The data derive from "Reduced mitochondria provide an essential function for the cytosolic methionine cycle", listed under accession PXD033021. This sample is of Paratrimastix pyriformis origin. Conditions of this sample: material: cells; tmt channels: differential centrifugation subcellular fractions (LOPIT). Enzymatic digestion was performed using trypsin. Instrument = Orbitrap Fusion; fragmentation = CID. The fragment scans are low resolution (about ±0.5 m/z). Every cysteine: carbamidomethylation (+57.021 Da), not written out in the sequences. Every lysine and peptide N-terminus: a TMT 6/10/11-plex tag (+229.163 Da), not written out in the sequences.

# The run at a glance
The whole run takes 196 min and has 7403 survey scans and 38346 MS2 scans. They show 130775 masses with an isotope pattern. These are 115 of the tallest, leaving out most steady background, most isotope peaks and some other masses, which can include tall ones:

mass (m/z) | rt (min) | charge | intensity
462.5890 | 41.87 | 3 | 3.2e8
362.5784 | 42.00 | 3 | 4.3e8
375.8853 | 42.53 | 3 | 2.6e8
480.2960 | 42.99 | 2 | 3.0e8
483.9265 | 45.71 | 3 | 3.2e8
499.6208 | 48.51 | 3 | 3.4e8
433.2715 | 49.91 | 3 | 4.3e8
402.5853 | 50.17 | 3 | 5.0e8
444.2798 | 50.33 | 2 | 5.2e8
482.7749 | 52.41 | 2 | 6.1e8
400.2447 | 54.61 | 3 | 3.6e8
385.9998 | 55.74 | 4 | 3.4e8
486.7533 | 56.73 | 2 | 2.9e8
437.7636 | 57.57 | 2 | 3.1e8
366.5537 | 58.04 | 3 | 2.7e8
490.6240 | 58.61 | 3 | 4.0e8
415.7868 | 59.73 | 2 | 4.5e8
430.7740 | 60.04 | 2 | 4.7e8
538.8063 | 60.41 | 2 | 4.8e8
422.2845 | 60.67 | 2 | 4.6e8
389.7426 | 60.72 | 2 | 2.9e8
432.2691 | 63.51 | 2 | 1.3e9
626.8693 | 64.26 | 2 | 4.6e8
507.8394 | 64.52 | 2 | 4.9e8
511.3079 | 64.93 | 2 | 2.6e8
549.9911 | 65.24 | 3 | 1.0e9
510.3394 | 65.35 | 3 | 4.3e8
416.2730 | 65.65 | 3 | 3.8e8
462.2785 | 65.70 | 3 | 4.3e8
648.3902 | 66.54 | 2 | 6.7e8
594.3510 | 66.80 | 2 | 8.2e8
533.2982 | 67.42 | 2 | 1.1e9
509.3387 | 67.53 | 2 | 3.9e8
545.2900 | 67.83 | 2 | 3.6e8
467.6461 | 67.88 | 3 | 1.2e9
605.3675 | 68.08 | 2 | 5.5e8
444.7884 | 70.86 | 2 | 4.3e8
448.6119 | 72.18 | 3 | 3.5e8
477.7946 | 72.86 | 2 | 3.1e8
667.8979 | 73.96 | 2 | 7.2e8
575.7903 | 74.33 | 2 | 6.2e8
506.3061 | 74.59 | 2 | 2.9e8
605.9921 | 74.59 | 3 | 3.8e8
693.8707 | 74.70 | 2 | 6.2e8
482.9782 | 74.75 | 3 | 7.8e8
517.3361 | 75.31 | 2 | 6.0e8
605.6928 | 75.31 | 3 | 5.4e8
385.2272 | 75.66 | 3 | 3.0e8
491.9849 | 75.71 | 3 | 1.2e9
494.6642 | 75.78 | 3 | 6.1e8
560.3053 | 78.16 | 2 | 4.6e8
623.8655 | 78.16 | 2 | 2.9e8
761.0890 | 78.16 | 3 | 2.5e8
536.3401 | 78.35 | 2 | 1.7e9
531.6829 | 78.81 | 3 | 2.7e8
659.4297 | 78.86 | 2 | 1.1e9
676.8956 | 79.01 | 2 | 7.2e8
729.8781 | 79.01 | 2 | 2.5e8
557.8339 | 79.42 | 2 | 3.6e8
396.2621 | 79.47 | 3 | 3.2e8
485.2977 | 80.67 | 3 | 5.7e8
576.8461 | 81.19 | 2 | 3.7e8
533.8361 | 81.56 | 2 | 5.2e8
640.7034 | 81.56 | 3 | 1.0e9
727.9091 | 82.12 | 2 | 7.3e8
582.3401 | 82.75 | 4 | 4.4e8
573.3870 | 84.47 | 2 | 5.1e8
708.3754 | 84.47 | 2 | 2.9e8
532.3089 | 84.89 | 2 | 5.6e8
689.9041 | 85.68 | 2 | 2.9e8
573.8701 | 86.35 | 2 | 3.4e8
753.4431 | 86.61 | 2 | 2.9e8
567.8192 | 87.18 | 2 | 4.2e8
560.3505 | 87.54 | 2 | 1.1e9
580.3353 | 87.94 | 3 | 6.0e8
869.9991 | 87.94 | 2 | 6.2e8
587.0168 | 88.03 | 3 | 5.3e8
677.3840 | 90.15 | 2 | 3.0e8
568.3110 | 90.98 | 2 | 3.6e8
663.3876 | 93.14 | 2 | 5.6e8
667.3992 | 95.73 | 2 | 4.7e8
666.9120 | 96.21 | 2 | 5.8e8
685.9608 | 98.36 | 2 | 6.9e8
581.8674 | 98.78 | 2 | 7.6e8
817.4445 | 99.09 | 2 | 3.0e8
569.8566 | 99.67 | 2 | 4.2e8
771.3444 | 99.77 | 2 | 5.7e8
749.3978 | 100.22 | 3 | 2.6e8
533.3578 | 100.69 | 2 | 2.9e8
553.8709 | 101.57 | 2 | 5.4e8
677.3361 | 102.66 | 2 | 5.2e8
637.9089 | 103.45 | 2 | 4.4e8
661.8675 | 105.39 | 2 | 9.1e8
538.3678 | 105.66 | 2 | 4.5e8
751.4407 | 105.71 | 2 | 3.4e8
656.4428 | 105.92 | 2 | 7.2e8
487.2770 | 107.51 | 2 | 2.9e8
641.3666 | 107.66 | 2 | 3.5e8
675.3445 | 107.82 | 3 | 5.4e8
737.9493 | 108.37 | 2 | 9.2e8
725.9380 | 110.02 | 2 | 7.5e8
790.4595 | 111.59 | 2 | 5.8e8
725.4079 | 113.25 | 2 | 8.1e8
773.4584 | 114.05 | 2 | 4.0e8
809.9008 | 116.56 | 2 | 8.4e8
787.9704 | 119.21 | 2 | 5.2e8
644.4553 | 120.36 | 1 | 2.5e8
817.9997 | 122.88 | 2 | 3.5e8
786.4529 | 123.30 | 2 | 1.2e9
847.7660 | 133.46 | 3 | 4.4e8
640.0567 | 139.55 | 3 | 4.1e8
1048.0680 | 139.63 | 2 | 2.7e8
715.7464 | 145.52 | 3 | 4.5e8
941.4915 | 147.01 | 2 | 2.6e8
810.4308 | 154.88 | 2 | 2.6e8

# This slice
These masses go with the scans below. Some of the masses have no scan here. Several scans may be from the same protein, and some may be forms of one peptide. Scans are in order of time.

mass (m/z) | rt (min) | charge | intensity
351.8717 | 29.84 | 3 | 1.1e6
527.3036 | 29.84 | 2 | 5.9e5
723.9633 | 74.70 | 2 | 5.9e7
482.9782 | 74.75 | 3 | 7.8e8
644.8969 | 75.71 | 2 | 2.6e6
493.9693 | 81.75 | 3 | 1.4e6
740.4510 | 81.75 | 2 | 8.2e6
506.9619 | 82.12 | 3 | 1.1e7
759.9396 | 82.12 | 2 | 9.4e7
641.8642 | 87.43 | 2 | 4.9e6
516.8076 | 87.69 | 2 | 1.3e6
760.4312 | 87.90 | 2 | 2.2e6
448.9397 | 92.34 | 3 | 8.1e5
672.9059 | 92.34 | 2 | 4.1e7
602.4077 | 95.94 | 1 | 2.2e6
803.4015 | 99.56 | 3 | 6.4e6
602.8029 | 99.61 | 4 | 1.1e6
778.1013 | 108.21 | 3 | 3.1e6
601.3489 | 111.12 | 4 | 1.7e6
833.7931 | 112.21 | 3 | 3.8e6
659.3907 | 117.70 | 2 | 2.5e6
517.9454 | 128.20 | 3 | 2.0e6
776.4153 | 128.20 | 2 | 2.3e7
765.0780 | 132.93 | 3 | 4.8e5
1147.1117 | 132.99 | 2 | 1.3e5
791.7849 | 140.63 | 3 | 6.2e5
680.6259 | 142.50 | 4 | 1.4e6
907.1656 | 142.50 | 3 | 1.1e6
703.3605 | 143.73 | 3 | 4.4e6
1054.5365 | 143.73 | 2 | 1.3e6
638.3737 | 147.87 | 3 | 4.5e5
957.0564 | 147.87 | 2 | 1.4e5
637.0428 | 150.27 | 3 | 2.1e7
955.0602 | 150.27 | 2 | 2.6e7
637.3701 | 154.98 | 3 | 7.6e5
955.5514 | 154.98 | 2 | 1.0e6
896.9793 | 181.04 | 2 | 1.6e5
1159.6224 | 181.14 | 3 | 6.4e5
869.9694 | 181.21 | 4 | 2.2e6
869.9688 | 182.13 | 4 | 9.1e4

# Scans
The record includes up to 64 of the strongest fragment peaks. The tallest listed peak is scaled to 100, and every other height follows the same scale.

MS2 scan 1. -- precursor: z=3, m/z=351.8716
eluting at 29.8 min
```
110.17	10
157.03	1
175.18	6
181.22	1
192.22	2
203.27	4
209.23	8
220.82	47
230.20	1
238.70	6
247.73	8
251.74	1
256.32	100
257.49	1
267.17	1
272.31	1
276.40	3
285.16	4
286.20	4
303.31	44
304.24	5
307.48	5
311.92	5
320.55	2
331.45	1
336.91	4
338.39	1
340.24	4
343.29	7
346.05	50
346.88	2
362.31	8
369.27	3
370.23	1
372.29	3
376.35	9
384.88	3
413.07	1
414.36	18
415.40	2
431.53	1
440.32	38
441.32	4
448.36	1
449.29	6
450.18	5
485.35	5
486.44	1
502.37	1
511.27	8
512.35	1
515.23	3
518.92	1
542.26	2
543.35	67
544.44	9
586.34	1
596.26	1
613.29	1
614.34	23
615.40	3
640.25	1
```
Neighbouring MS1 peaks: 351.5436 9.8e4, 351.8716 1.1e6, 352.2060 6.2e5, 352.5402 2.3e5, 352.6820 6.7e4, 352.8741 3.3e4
Best hit: LAEAHQR (90%); or IAEAHQR (10%)
Annotated peaks under the best match:
  256.32 y4(2+)
  543.35 b3
  346.05 prec-H2O(3+)
  220.82 y3(2+)
  303.31 y2
  440.32 y3
  614.34 b4
  414.36 b2
  110.17 imm(H)
  376.35 b5(2+)
  544.44 b3 iso1
  511.27 y4
  343.29 b1
  175.18 y1
  441.32 y3 iso1
  286.20 y2-NH3
  615.40 b4 iso1
  415.40 b2 iso1
  512.35 y4 iso1

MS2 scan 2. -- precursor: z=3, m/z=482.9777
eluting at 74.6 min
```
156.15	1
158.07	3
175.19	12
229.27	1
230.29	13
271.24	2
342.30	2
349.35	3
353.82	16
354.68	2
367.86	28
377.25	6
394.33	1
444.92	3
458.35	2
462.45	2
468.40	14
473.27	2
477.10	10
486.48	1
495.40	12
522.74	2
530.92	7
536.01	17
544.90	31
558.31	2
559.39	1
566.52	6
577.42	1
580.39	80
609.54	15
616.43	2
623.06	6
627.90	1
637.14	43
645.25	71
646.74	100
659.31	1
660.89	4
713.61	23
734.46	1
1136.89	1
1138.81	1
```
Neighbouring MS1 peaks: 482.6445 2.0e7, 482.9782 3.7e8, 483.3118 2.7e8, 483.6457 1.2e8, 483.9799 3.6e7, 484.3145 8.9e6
Best hit: FKPGTVALR (99%)
Annotated peaks:
  580.39 b7(2+)
  637.14 b8(2+)
  544.90 b6(2+)
  367.86 b2(2+)
  713.61 y7
  536.01 y8(2+) or b6-H2O(2+)
  175.19 y1
  495.40 b5(2+)
  477.10 prec-H2O(3+)
  377.25 b1
  349.35 a1
  444.92 b4(2+)
  158.07 y1-NH3
  616.43 y6
  458.35 y4

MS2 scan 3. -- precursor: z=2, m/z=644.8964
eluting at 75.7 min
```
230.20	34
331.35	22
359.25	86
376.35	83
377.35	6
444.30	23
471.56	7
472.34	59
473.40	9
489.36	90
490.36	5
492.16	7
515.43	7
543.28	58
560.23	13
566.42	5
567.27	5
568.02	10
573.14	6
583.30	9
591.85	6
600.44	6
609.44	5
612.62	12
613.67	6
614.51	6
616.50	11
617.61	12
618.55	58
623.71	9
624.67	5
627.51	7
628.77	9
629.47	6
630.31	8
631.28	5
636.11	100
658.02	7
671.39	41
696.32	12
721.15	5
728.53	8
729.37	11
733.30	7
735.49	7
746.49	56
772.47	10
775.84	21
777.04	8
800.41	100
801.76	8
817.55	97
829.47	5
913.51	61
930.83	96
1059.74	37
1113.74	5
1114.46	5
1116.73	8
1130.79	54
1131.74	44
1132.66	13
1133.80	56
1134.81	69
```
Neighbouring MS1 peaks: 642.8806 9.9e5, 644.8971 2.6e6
Best hit: EIAQEIK (99%)
Annotated peaks:
  636.11 prec-H2O(2+)
  800.41 b5
  817.55 y5
  489.36 y2
  359.25 b1
  376.35 y1
  913.51 b6
  472.34 b2
  543.28 b3
  618.55 y3
  746.49 y4
  671.39 b4
  444.30 a2
  331.35 a1
  729.37 y4-NH3
  772.47 a5
  473.40 b2 iso1
  728.53 y4-H2O
  515.43 a3
  600.44 y3-H2O
  377.35 y1 iso1
  490.36 y2 iso1

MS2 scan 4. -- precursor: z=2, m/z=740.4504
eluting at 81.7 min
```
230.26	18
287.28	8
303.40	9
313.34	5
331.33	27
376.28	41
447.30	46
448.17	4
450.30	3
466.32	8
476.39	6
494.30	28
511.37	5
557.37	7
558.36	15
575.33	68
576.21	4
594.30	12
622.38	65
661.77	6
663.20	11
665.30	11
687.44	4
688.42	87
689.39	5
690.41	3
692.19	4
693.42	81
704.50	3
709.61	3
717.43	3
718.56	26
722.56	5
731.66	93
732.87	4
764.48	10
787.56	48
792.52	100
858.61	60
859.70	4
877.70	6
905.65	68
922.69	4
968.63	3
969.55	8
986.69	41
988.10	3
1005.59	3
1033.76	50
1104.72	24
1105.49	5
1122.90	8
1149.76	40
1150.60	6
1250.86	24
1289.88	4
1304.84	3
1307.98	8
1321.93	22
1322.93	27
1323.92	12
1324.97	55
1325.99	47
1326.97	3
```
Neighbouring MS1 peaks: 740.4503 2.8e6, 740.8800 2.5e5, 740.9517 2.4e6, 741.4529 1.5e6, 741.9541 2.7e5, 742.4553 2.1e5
Best hit: TYQAVIQAK (99%)
Annotated peaks:
  792.52 b5
  731.66 prec-H2O(2+)
  688.42 y4
  693.42 b4
  575.33 y3
  905.65 b6
  622.38 b3
  858.61 y6
  1033.76 b7
  787.56 y5
  447.30 y2
  986.69 y7
  376.28 y1
  1149.76 y8
  494.30 b2
  331.33 b1
  1104.72 b8
  558.36 y3-NH3
  594.30 a3
  764.48 a5
  303.40 a1
  466.32 a2
  969.55 y7-NH3
  557.37 y3-H2O
  1150.60 y8 iso1
  476.39 b2-H2O
  689.39 y4 iso1
  448.17 y2 iso1
  859.70 y6 iso1
  576.21 y3 iso1
  1005.59 a7
  968.63 y7-H2O

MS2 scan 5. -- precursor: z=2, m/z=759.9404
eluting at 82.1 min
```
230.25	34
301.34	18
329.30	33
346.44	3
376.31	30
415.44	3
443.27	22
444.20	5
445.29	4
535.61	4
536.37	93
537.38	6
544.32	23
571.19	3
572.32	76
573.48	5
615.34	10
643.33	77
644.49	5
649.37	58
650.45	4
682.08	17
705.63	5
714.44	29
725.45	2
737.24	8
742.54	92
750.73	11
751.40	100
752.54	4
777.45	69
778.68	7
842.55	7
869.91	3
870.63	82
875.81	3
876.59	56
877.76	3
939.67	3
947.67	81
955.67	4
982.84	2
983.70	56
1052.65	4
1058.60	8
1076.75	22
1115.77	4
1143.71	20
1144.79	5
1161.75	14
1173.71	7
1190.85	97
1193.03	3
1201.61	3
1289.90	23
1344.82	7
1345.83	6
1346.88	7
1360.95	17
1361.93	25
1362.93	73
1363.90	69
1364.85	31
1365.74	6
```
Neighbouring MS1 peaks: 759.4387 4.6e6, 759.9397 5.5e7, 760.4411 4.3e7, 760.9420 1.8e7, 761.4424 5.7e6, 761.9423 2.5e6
Best hit: VNEAVQICK (99%)
Annotated peaks:
  751.40 prec-H2O(2+)
  1190.85 y8
  536.37 y2
  742.54 b5
  870.63 b6
  947.67 y6
  643.33 b4
  572.32 b3
  777.45 y4
  649.37 y3
  983.70 b7
  876.59 y5
  329.30 b1
  376.31 y1
  714.44 a5
  544.32 a3
  443.27 b2
  1076.75 y7
  1143.71 b8
  301.34 a1
  615.34 a4
  1058.60 y7-H2O
  1173.71 y8-NH3
  842.55 a6
  537.38 y2 iso1
  1144.79 b8 iso1
  644.49 b4 iso1
  444.20 b2 iso1
  573.48 b3 iso1
  650.45 y3 iso1
  1115.77 a8
  955.67 a7
  415.44 a2
  877.76 y5 iso1
  725.45 b5-NH3

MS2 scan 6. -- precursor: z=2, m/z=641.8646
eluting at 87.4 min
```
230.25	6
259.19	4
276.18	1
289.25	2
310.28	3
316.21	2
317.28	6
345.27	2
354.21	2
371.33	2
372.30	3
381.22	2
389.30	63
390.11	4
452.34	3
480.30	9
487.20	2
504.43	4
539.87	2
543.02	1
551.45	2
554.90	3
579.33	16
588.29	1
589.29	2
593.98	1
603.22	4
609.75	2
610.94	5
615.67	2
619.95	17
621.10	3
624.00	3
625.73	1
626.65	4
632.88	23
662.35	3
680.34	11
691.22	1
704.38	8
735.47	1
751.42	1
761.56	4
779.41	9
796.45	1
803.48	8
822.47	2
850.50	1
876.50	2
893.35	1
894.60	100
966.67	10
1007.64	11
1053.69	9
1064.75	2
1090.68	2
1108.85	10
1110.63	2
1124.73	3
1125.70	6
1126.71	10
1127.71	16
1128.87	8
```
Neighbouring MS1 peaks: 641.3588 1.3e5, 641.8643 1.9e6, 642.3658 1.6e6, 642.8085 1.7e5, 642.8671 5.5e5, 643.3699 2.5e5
Best hit: SYVTVDLTR (99%)
Annotated peaks:
  894.60 b6
  389.30 y3
  632.88 prec-H2O(2+)
  579.33 b3
  1007.64 b7
  680.34 b4
  966.67 y8
  1108.85 b8
  480.30 b2
  779.41 b5
  704.38 y6
  803.48 y7
  317.28 b1
  761.56 b5-H2O
  603.22 y5
  259.19 y2-NH3
  504.43 y4
  390.11 y3 iso1
  452.34 a2
  662.35 b4-H2O
  372.30 y3-NH3
  371.33 y3-H2O
  551.45 a3

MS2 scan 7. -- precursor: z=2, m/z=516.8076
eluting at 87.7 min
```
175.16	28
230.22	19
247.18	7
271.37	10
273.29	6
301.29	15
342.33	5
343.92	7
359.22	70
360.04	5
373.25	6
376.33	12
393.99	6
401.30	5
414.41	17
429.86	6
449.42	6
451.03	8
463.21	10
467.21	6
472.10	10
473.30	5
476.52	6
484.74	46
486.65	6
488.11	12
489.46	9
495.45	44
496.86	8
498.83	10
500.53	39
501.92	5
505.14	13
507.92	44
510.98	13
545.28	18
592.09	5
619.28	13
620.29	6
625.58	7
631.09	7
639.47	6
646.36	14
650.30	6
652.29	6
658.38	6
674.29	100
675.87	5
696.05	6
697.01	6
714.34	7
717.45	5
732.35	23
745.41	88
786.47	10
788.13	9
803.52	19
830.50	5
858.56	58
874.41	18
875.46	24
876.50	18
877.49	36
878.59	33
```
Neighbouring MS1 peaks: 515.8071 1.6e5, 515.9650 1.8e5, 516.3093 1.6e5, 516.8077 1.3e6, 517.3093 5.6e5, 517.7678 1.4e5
Best hit: ALMEALR (70%); or ALMEAIR (30%)
Annotated peaks under the best match:
  674.29 b4
  745.41 b5
  359.22 y3
  858.56 b6
  507.92 prec-H2O(2+)
  175.16 y1
  732.35 y6
  545.28 b3
  414.41 b2
  301.29 b1
  646.36 a4
  619.28 y5
  488.11 y4
  714.34 y6-H2O
  620.29 y5 iso1
  273.29 a1
  342.33 y3-NH3
  360.04 y3 iso1
  830.50 a6
  717.45 a5

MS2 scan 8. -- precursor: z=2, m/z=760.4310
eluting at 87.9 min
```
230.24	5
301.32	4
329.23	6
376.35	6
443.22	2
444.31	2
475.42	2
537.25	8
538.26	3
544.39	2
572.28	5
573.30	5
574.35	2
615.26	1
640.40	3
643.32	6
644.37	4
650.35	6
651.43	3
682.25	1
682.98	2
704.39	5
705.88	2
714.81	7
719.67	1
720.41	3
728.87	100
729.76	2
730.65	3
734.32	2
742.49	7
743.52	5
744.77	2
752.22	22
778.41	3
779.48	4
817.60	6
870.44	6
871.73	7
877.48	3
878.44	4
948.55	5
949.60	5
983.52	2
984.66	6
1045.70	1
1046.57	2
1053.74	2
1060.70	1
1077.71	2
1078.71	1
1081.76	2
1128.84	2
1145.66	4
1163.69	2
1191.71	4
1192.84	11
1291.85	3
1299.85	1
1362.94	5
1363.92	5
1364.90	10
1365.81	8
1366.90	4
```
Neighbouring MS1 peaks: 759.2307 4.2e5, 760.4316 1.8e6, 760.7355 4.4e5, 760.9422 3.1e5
Compared with scan 5, the neutral mass is about 0.98 Da heavier. Recurring here: that scan's b1, b2, b3, b4, b5 and y1.
Best hit: VNEAVQ(deam)ICK (55%); or something unlisted (45%)
Annotated peaks:
  742.49 b5
  376.35 y1
  984.66 b7
  643.32 b4
  329.23 b1
  572.28 b3
  948.55 y6
  301.32 a1
  1191.71 y8
  778.41 y4
  877.48 y5
  443.22 b2
  544.39 a3

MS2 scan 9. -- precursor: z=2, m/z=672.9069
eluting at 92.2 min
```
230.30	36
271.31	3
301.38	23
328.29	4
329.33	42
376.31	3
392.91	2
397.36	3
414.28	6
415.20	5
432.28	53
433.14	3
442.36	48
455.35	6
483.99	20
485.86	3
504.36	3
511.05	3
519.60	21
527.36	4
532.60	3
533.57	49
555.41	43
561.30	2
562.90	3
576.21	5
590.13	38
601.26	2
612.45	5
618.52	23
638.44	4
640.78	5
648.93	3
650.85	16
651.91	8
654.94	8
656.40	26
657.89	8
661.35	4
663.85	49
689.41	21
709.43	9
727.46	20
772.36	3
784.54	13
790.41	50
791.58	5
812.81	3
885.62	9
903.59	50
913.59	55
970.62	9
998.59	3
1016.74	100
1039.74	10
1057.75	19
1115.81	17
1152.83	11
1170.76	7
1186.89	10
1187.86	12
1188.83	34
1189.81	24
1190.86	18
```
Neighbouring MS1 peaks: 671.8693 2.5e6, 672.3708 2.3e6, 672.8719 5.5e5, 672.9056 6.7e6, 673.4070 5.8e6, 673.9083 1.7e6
Best hit: VLLTAGEGSIR (99%)
Annotated peaks:
  1016.74 y10
  913.59 b7
  432.28 y4
  903.59 y9
  790.41 y8
  663.85 prec-H2O(2+)
  442.36 b2
  555.41 b3
  329.33 b1
  656.40 b4
  618.52 y6
  301.38 a1
  689.41 y7
  727.46 b5
  1057.75 b9
  784.54 b6
  1152.83 b10-H2O
  1039.74 b9-H2O
  885.62 a7 or y9-H2O
  970.62 b8
  709.43 b5-H2O
  1170.76 b10
  791.58 y8 iso1
  638.44 b4-H2O
  527.36 a3
  271.31 y2-NH3
  772.36 y8-H2O
  998.59 y10-H2O
  433.14 y4 iso1
  561.30 y5
  601.26 y6-NH3

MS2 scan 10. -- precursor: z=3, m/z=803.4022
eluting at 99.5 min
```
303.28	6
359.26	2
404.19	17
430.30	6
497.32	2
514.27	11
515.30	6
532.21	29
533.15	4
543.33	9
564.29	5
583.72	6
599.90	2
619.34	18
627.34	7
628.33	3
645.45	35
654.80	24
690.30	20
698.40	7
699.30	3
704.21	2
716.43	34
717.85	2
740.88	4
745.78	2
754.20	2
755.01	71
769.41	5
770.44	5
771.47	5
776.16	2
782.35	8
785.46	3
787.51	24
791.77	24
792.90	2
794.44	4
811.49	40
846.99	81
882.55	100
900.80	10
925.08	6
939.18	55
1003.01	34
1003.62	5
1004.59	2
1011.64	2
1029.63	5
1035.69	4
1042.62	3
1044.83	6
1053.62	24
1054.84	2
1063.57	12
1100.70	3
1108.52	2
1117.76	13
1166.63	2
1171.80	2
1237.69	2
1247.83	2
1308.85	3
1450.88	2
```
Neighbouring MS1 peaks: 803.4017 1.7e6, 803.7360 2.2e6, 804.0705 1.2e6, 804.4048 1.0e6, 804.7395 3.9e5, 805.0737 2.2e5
Best hit: HAEEDPEEAAAELAAIQTQR (99%)
Annotated peaks:
  882.55 b15(2+)
  846.99 b14(2+)
  755.01 b12(2+)
  939.18 b16(2+)
  811.49 b5 or b13(2+)
  645.45 y5
  1003.01 b17(2+)
  716.43 y6
  532.21 y4
  654.80 b10(2+)
  1053.62 b18(2+)
  787.51 y7
  690.30 b11(2+)
  619.34 b9(2+)
  404.19 y3
  1117.76 b19(2+)
  514.27 y4-H2O
  900.80 y8
  698.40 y6-H2O
  627.34 y5-H2O
  583.72 b8(2+)
  303.28 y2
  769.41 y7-H2O
  1029.63 y9
  533.15 y4 iso1
  699.30 y6-H2O iso1
  1100.70 y10
  1237.69 b9
  1166.63 b8
  1171.80 y11

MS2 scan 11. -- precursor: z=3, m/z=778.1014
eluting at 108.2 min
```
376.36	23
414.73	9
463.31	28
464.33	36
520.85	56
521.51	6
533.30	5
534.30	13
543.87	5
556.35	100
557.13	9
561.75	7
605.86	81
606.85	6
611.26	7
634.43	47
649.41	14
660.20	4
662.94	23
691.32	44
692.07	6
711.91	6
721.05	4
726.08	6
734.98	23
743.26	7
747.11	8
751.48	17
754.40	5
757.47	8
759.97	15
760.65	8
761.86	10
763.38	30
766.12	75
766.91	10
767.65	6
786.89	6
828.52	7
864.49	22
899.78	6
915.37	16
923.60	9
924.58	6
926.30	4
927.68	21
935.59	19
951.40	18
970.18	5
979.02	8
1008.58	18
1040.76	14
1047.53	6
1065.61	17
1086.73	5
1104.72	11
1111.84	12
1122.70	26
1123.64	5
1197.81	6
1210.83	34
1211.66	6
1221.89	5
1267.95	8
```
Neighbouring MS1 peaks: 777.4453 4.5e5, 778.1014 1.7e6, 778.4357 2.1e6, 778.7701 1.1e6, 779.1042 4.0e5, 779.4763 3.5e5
Best hit: TQGIQAVLAVGGGSTNDASK (95%)
Annotated peaks:
  556.35 b9(2+)
  605.86 b10(2+)
  520.85 b8(2+)
  634.43 b11(2+)
  691.32 b13(2+)
  464.33 b7(2+)
  1210.83 b10
  763.38 y5
  463.31 y2
  1122.70 y10
  376.36 y1
  662.94 b12(2+)
  734.98 b14(2+)
  864.49 y6
  927.68 b7
  935.59 b18(2+)
  1008.58 y8
  1065.61 y9
  1040.76 b8
  649.41 y4
  534.30 y3
  1111.84 b9
  979.02 b19(2+)
  1267.95 b11
  757.47 b5
  828.52 b6
  561.75 y10(2+)
  1047.53 y9-H2O
  726.08 b14-H2O(2+)
  1211.66 b10 iso1
  533.30 y9(2+)
  970.18 b19-H2O(2+)
  1123.64 y10 iso1

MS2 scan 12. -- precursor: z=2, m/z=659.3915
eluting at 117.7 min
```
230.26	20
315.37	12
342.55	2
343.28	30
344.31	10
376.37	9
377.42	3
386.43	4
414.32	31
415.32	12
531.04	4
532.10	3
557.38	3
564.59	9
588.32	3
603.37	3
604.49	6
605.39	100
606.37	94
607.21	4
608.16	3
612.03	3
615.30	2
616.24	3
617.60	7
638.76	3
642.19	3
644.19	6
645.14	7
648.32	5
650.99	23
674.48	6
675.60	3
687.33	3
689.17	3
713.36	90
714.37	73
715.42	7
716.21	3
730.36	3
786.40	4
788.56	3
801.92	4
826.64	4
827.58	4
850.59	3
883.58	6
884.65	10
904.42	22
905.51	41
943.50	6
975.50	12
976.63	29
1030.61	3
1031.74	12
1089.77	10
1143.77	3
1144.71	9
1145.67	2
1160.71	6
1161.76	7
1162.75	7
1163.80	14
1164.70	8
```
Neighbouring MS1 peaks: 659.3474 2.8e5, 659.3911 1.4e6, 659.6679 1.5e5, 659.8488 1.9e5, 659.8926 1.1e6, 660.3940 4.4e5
Best hit: LAPSDIGFLR (85%); or something unlisted (15%)
Annotated peaks:
  605.39 y5
  713.36 b5
  414.32 b2
  343.28 b1
  904.42 y8
  415.32 b2 iso1
  315.37 a1
  975.50 y9
  883.58 b7
  386.43 a2
  1030.61 b8
  1143.77 b9
  588.32 y5-NH3

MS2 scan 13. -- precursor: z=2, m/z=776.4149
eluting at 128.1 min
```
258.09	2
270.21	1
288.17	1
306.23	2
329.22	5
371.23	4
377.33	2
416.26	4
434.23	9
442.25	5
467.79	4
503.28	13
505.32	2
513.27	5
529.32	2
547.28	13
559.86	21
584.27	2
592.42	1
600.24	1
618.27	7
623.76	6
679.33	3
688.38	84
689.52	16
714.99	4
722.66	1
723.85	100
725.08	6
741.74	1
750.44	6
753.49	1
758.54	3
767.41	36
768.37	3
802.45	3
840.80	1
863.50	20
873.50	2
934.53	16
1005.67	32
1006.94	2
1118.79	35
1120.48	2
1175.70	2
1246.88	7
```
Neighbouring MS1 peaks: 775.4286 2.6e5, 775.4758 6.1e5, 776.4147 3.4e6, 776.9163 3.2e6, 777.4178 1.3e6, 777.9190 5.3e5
Best hit: FQSSAIAALQEAS (99%)
Annotated peaks:
  767.41 prec-H2O(2+)
  1118.79 b9
  1005.67 b8
  863.50 b6
  934.53 b7
  547.28 y5
  434.23 y4
  618.27 y6
  1246.88 b10
  750.44 b5
  416.26 y4-H2O
  802.45 y8
  679.33 b4
  306.23 y3
  529.32 y5-H2O
  505.32 b2

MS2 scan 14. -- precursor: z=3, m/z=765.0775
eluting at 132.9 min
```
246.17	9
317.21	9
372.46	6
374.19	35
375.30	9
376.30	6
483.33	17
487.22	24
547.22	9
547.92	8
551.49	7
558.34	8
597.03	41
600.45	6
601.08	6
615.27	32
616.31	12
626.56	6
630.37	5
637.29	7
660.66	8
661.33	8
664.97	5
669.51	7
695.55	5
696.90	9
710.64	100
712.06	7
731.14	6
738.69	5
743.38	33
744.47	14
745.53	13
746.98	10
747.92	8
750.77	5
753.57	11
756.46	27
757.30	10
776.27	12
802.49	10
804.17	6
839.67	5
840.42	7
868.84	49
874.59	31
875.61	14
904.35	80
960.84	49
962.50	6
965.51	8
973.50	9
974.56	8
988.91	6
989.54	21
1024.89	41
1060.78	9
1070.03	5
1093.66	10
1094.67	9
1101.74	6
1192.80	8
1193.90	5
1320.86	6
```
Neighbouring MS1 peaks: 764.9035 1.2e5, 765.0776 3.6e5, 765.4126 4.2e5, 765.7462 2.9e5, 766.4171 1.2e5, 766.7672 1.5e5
Best hit: SLSLDGYQVQVMQGALGAAR (99%)
Annotated peaks:
  710.64 b11(2+)
  904.35 b15(2+)
  960.84 b16(2+)
  868.84 b14(2+)
  1024.89 b18(2+)
  374.19 y4
  743.38 y8
  615.27 y7
  874.59 y9
  487.22 y5 or y10(2+)
  483.33 b7(2+)
  744.47 y8 iso1
  875.61 y9 iso1
  776.27 b12(2+)
  616.31 y7 iso1
  1093.66 b8
  802.49 b6
  973.50 y10
  547.22 b8(2+)
  317.21 y3 or b1
  246.17 y2
  375.30 y4 iso1
  660.66 b10(2+)
  965.51 b7
  558.34 y6
  1192.80 b9
  551.49 y11(2+)
  1101.74 y11
  372.46 y8(2+)
  1320.86 b10
  601.08 y12(2+)
  630.37 b4
  1193.90 b9 iso1
  664.97 y13(2+)

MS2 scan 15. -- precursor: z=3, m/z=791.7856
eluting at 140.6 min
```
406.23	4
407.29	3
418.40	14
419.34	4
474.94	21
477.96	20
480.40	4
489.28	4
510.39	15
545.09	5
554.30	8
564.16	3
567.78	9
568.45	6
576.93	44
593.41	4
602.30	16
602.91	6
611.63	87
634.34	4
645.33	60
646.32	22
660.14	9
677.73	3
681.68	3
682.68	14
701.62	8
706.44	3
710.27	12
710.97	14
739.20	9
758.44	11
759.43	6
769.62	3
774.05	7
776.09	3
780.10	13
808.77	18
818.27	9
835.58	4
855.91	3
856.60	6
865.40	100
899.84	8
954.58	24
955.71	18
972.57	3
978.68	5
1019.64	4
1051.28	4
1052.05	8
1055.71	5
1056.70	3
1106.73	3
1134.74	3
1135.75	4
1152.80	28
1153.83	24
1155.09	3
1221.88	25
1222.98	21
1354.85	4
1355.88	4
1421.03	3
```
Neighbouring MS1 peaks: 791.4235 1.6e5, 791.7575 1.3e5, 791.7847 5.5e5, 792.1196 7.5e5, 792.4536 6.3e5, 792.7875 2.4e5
Best hit: LHIIELASDPTPVLPEFPR (99%)
Annotated peaks:
  865.40 b14(2+)
  611.63 b9(2+)
  645.33 y5
  576.93 y10(2+)
  1152.80 y10
  1221.88 b9
  1153.83 y10 iso1
  954.58 y8
  646.32 y5 iso1
  474.94 b6(2+)
  1222.98 b9 iso1
  477.96 y8(2+)
  808.77 b13(2+)
  955.71 y8 iso1
  602.30 b9-H2O(2+)
  510.39 b7(2+)
  418.40 b5(2+)
  710.27 b11(2+)
  758.44 y6
  660.14 b10(2+)
  1052.05 b17(2+)
  759.43 y6 iso1
  1055.71 y9
  1019.64 b7
  634.34 y11(2+)
  835.58 b5
  593.41 b3
  480.40 b2
  1354.85 y12
  1106.73 b8
  706.44 b4
  1056.70 y9 iso1

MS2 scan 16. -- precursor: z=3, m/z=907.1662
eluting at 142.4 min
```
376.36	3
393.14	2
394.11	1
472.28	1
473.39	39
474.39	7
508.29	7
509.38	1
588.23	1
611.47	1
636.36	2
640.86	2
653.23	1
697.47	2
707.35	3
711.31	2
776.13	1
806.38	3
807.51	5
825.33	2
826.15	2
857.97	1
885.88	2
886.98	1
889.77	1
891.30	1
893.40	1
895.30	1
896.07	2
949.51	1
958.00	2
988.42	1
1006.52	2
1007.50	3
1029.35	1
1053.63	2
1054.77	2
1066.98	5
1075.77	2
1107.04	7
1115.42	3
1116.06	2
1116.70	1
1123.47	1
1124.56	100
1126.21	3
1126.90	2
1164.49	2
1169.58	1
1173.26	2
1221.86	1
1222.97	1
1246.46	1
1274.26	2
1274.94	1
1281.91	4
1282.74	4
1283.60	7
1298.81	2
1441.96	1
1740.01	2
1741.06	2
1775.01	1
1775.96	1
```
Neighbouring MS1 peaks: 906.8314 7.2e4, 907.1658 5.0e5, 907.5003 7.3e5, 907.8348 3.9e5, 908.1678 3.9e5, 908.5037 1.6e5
Best hit: YDQAVSIYESLFEKDPK (99%)
Annotated peaks:
  1124.56 b15(2+)
  473.39 y2
  474.39 y2 iso1
  508.29 b2
  806.38 b5
  707.35 b4
  376.36 y1
  711.31 y8(2+)
  1298.81 b9
  640.86 b9-H2O(2+)
  509.38 b2 iso1

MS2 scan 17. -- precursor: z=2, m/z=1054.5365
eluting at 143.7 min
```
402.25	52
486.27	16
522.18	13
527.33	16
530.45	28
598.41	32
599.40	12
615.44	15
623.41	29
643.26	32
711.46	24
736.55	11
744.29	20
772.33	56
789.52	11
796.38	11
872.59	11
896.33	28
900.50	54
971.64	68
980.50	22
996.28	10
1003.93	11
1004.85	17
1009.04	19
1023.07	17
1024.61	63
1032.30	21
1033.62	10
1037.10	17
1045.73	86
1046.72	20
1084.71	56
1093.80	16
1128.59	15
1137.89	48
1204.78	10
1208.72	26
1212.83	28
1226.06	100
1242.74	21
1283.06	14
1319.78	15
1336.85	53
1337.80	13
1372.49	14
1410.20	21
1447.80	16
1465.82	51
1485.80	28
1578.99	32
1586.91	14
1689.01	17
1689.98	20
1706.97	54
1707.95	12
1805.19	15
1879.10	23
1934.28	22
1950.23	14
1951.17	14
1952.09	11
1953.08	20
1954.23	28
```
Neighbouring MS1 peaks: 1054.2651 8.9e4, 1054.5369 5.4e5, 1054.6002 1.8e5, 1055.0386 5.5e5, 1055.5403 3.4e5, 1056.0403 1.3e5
Best hit: GDQLEQALQCLTFAER (99%)
Annotated peaks:
  1045.73 prec-H2O(2+)
  971.64 b7
  1024.61 y8
  1084.71 b8
  772.33 b5
  900.50 b6
  1706.97 y14
  1336.85 y11
  402.25 b2
  1465.82 y12
  1137.89 y9
  643.26 b4
  1578.99 y13
  623.41 y5
  1212.83 b9
  1485.80 b11
  530.45 b3
  896.33 y7
  1208.72 y10
  1934.28 b15
  1689.98 y14-NH3
  1689.01 y14-H2O
  1447.80 y12-H2O
  615.44 a4
  1805.19 b14
  1319.78 y11-NH3
  1586.91 b12
  522.18 y4
  1337.80 y11 iso1
  1707.95 y14 iso1
  736.55 y6
  872.59 a6

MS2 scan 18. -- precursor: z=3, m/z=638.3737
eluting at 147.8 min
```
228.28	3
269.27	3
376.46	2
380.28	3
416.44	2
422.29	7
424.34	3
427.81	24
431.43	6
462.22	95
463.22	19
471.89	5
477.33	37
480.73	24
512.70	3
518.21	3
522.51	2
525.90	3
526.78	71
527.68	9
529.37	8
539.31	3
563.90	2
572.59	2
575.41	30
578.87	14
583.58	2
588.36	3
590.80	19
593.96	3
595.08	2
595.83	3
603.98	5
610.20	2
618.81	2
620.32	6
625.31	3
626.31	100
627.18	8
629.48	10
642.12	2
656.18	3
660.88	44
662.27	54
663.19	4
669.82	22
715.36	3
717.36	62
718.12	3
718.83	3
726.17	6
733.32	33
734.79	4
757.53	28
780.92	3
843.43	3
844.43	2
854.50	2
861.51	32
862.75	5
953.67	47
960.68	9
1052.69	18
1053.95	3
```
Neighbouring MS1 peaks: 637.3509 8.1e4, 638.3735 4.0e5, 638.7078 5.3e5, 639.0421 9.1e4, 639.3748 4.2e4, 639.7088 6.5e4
Best hit: VSIIDPVVQASLPW(kyn)R (85%); or something unlisted (15%)
Annotated peaks:
  626.31 b10(2+)
  462.22 y3
  526.78 b8(2+)
  662.27 y5
  953.67 b7
  660.88 b11-H2O(2+)
  477.33 b7(2+)
  733.32 y6
  861.51 y7
  575.41 y4
  757.53 b5
  480.73 y8(2+)
  427.81 b6(2+)
  669.82 b11(2+)
  590.80 b9(2+)
  463.22 y3 iso1
  1052.69 b8
  578.87 y10(2+)
  960.68 y8
  529.37 b3
  431.43 y7(2+)
  663.19 y5 iso1
  416.44 b2
  854.50 b6

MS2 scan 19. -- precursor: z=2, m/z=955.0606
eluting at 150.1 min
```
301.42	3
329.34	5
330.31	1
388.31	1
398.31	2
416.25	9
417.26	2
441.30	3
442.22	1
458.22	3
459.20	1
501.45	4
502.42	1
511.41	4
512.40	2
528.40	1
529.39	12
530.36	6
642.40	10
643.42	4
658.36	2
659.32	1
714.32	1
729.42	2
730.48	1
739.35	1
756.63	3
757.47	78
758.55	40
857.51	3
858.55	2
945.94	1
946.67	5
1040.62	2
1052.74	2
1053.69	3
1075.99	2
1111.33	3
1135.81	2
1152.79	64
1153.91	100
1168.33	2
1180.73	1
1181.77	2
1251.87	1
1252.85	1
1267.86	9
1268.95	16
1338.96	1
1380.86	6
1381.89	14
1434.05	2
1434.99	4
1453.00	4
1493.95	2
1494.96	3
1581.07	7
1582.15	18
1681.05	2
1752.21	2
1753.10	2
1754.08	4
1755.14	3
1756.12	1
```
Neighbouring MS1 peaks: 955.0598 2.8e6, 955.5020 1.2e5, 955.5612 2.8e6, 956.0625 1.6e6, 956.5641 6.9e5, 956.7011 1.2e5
Compared with scan 18, the neutral mass is about 3.99 Da lighter. Shared peaks include that scan's b2, b3, b5 and b8. Shifted by that mass: that scan's y3 to 458.22, y5 to 658.36, y6 to 729.42, y7 to 857.51.
Best hit: VSIIDPVVQASLPWR (99%)
Annotated peaks:
  757.47 b5
  1152.79 y10
  758.55 b5 iso1
  529.39 b3
  642.40 b4
  1267.86 y11
  416.25 b2
  1581.07 y14
  1380.86 y12
  329.34 b1
  643.42 b4 iso1
  511.41 b3-H2O
  501.45 a3
  1434.99 b12-NH3
  458.22 y3
  857.51 y7
  441.30 y3-NH3
  301.42 a1
  1434.05 b12-H2O
  729.42 y6
  858.55 y7 iso1
  1052.74 b8
  658.36 y5
  398.31 b2-H2O
  417.26 b2 iso1
  512.40 b3-H2O iso1
  1180.73 b9
  442.22 y3-NH3 iso1
  730.48 y6 iso1

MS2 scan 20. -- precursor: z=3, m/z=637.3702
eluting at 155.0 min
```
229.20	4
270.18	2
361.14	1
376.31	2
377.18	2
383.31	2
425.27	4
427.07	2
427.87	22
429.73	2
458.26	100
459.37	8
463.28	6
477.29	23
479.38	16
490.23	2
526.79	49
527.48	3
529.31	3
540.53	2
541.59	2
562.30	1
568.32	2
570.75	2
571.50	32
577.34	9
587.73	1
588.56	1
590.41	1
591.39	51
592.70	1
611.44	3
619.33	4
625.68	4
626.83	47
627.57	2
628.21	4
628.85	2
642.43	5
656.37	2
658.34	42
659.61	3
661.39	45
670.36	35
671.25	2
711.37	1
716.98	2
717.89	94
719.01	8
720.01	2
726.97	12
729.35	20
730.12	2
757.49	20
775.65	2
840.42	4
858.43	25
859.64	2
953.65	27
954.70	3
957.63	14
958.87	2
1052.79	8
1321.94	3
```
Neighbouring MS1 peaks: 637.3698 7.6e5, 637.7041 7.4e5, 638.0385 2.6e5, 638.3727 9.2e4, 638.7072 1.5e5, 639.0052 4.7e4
Against scan 19, this peptide measures about 0.98 Da heavier. Recurring here: that scan's b4, b5, b8, y3, y5 and y6.
Best hit: VSIIDPVVQ(deam)ASLPWR (99%)
Annotated peaks:
  458.26 y3
  717.89 b12-H2O(2+)
  591.39 b9(2+)
  526.79 b8(2+)
  626.83 b10(2+)
  661.39 b11-H2O(2+)
  658.34 y5
  670.36 b11(2+)
  571.50 y4
  953.65 b7
  858.43 y7
  477.29 b7(2+)
  427.87 b6(2+)
  729.35 y6
  757.49 b5
  479.38 y8(2+)
  957.63 y8
  726.97 b12(2+)
  577.34 y10(2+)
  459.37 y3 iso1
  1052.79 b8
  642.43 b4
  840.42 y7-H2O
  954.70 b7 iso1
  568.32 y10-H2O(2+)
  429.73 y7(2+)
  775.65 b13(2+)

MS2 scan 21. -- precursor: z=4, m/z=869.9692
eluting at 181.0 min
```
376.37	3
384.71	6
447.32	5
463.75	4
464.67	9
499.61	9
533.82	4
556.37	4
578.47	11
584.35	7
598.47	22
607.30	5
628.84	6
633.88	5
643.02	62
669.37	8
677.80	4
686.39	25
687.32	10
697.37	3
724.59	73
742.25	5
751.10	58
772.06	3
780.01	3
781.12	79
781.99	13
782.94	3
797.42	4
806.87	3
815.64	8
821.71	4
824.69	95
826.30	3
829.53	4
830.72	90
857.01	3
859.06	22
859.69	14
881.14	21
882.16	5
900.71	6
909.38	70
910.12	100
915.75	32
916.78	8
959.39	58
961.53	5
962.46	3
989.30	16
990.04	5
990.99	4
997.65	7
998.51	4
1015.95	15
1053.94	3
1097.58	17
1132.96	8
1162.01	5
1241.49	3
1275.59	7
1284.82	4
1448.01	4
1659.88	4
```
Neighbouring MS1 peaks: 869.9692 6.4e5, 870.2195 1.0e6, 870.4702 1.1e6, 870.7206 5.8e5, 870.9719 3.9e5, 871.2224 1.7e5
Best hit: AIAALQEASEAYLVGLFEDTNLCAIHAK (99%)
Annotated peaks:
  824.69 y12(2+)
  830.72 b14(2+)
  781.12 b13(2+)
  724.59 b12(2+)
  909.38 y14(2+)
  643.02 b11(2+)
  959.39 y15(2+)
  751.10 y11(2+)
  915.75 b16(2+)
  686.39 y10(2+)
  859.06 b15(2+)
  881.14 y13(2+)
  1097.58 y17(2+)
  989.30 b17(2+)
  1015.95 y16(2+) or y26-H2O(3+)
  578.47 y8(2+)
  464.67 y6(2+)
  499.61 b8(2+)
  669.37 b5
  997.65 b8
  584.35 y3
  628.84 y9(2+)
  384.71 y5(2+)
  447.32 y2
  797.42 b6
  1659.88 b14
  556.37 b4
  998.51 b8 iso1
  1284.82 b11
  376.37 y1
  697.37 y4

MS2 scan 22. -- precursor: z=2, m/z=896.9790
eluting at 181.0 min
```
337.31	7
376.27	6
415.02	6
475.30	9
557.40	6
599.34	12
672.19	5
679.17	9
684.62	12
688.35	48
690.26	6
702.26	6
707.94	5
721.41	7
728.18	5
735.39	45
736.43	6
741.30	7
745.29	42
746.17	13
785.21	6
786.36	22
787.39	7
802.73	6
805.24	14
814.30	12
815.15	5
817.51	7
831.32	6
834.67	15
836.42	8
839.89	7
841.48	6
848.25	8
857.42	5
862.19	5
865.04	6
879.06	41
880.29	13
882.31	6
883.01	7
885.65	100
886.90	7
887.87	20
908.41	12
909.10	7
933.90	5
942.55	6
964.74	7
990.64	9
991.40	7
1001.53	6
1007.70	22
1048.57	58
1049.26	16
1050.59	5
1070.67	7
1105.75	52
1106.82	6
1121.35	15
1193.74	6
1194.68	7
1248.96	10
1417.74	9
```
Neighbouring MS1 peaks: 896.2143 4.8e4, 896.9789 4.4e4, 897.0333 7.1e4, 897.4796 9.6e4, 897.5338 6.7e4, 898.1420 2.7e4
Best hit: AADLWVYGPPGLSAF (85%); or something unlisted (15%)
Annotated peaks:
  885.65 b6
  1048.57 b7
  1105.75 b8
  688.35 y7
  745.29 y8
  786.36 b5
  1007.70 y10
  887.87 prec-H2O(2+)
  746.17 y8 iso1
  908.41 y9
  787.39 b5 iso1
  1193.74 y11
  1106.82 b8 iso1
  857.42 a6

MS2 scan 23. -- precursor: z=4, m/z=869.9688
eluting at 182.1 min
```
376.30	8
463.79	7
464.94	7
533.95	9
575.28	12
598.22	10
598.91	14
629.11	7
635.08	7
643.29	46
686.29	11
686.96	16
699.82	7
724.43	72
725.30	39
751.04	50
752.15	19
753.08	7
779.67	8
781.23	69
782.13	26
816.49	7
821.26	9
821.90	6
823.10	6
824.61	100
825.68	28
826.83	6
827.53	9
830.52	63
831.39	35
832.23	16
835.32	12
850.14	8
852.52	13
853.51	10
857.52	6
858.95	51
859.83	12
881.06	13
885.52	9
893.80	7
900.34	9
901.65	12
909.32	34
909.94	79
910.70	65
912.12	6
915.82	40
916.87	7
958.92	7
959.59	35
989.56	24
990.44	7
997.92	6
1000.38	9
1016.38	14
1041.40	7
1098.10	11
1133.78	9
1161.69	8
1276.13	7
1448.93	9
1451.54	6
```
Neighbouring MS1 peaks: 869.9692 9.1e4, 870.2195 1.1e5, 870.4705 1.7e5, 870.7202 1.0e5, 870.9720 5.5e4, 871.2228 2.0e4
Same precursor as scan 21. Recurring here: scan 21's b16(2+), y1, y9(2+), y10(2+), y11(2+), y12(2+), y13(2+) and y15(2+).
Best hit: AIAALQEASEAYLVGLFEDTNLCAIHAK (90%)
Annotated peaks:
  824.61 y12(2+)
  909.94 y14(2+)
  724.43 b12(2+)
  781.23 b13(2+)
  830.52 b14(2+)
  858.95 b15(2+)
  751.04 y11(2+)
  915.82 b16(2+)
  881.06 y13(2+)
  686.29 y10(2+)
  827.53 y20(3+)
  376.30 y1
  1161.69 b20(2+)
  850.14 b15-H2O(2+)
  629.11 y9(2+)
  1276.13 y21(2+)
  958.92 y15(2+)

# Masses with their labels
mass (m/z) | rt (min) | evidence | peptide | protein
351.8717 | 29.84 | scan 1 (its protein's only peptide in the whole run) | LAEAHQR | Uncharacterized protein (A0ABQ8UGV5) (rests on one peptide)
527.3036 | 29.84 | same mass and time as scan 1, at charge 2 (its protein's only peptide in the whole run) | LAEAHQR | Uncharacterized protein (A0ABQ8UGV5) (rests on one peptide)
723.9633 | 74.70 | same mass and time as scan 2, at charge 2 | FKPGTVALR | Histone H3 (A0ABQ8URU0)
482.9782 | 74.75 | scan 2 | FKPGTVALR | Histone H3 (A0ABQ8URU0)
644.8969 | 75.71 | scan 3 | EIAQEIK | a variant or close relative of Histone H3 (A0ABQ8URU0)
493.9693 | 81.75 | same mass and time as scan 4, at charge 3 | TYQAVIQAK | Signal recognition particle subunit SRP72 (A0ABQ8UQB0)
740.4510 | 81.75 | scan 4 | TYQAVIQAK | Signal recognition particle subunit SRP72 (A0ABQ8UQB0)
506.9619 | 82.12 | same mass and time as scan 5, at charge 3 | VNEAVQICK | NADH-dependent butanol dehydrogenase A (A0ABQ8UVA6)
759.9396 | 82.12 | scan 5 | VNEAVQICK | NADH-dependent butanol dehydrogenase A (A0ABQ8UVA6)
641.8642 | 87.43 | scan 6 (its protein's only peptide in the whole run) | SYVTVDLTR | COP9 signalosome complex subunit 1 (A0ABQ8UYC8) (rests on one peptide)
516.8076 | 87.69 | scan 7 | ALMEALR (I or L uncertain) | Uncharacterized protein (A0ABQ8UG89)
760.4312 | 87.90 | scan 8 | VNEAVQ(deam)ICK (uncertain) | NADH-dependent butanol dehydrogenase A (A0ABQ8UVA6), if the peptide is right
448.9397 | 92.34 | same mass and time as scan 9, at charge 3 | VLLTAGEGSIR | NADH-dependent butanol dehydrogenase A (A0ABQ8UVA6)
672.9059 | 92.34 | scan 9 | VLLTAGEGSIR | NADH-dependent butanol dehydrogenase A (A0ABQ8UVA6)
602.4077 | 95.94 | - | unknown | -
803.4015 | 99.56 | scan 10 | HAEEDPEEAAAELAAIQTQR | Signal recognition particle subunit SRP72 (A0ABQ8UQB0)
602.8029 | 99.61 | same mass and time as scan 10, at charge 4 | HAEEDPEEAAAELAAIQTQR | Signal recognition particle subunit SRP72 (A0ABQ8UQB0)
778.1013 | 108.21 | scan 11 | TQGIQAVLAVGGGSTNDASK | NADH-dependent butanol dehydrogenase A (A0ABQ8UVA6)
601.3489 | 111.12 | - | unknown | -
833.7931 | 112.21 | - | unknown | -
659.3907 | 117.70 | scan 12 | LAPSDIGFLR | Uncharacterized protein (A0ABQ8UG89)
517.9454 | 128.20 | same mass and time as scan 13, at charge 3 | FQSSAIAALQEAS | Histone H3 (A0ABQ8URU0)
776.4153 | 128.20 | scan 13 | FQSSAIAALQEAS | Histone H3 (A0ABQ8URU0)
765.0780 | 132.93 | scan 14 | SLSLDGYQVQVMQGALGAAR | Uncharacterized protein (A0ABQ8UG89)
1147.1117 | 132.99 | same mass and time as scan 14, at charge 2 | SLSLDGYQVQVMQGALGAAR | Uncharacterized protein (A0ABQ8UG89)
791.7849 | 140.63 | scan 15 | LHIIELASDPTPVLPEFPR | Zinc phosphodiesterase ELAC protein 1 (A0ABQ8UGS1)
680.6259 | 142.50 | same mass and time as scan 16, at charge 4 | YDQAVSIYESLFEKDPK | Signal recognition particle subunit SRP72 (A0ABQ8UQB0)
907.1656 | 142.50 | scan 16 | YDQAVSIYESLFEKDPK | Signal recognition particle subunit SRP72 (A0ABQ8UQB0)
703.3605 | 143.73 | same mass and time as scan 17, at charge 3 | GDQLEQALQCLTFAER | Signal recognition particle subunit SRP72 (A0ABQ8UQB0)
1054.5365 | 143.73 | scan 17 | GDQLEQALQCLTFAER | Signal recognition particle subunit SRP72 (A0ABQ8UQB0)
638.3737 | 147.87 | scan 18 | VSIIDPVVQASLPW(kyn)R | NADH-dependent butanol dehydrogenase A (A0ABQ8UVA6)
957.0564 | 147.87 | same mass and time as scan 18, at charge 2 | VSIIDPVVQASLPW(kyn)R | NADH-dependent butanol dehydrogenase A (A0ABQ8UVA6)
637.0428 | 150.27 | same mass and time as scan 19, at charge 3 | VSIIDPVVQASLPWR | NADH-dependent butanol dehydrogenase A (A0ABQ8UVA6)
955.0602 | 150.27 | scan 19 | VSIIDPVVQASLPWR | NADH-dependent butanol dehydrogenase A (A0ABQ8UVA6)
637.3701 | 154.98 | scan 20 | VSIIDPVVQ(deam)ASLPWR | NADH-dependent butanol dehydrogenase A (A0ABQ8UVA6)
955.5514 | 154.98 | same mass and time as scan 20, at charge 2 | VSIIDPVVQ(deam)ASLPWR | NADH-dependent butanol dehydrogenase A (A0ABQ8UVA6)
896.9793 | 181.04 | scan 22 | AADLWVYGPPGLSAF | Zinc phosphodiesterase ELAC protein 1 (A0ABQ8UGS1)
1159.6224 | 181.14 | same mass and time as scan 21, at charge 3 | AIAALQEASEAYLVGLFEDTNLCAIHAK | Histone H3 (A0ABQ8URU0)
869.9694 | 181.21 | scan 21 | AIAALQEASEAYLVGLFEDTNLCAIHAK | Histone H3 (A0ABQ8URU0)
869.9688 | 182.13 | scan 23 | AIAALQEASEAYLVGLFEDTNLCAIHAK | Histone H3 (A0ABQ8URU0)

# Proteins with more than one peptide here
- Scans 2, 3, 13, 21 and 23: 4 peptides of Histone H3 (PAPYR_2629, A0ABQ8URU0) or of its close relatives.
- Scans 4, 10, 16 and 17: 4 peptides of Signal recognition particle subunit SRP72 (PAPYR_2409, A0ABQ8UQB0). These scans cover residues 121-137, 184-199, 204-223 and 239-247 of its 685 residues.
- Scans 5, 9, 11, 18, 19 and 20: 4 peptides of NADH-dependent butanol dehydrogenase A (PAPYR_276, A0ABQ8UVA6). These scans cover residues 35-45, 79-107 and 174-188 of its 824 residues. Scan 8 may belong here too.
- Scans 7, 12 and 14: 3 peptides of Uncharacterized protein (PAPYR_8014, A0ABQ8UG89). These scans cover residues 216-222, 258-277 and 411-420 of its 455 residues.
- Scans 15 and 22: 2 peptides of Zinc phosphodiesterase ELAC protein 1 (PAPYR_7160, A0ABQ8UGS1). These scans cover residues 83-97 and 115-133 of its 449 residues.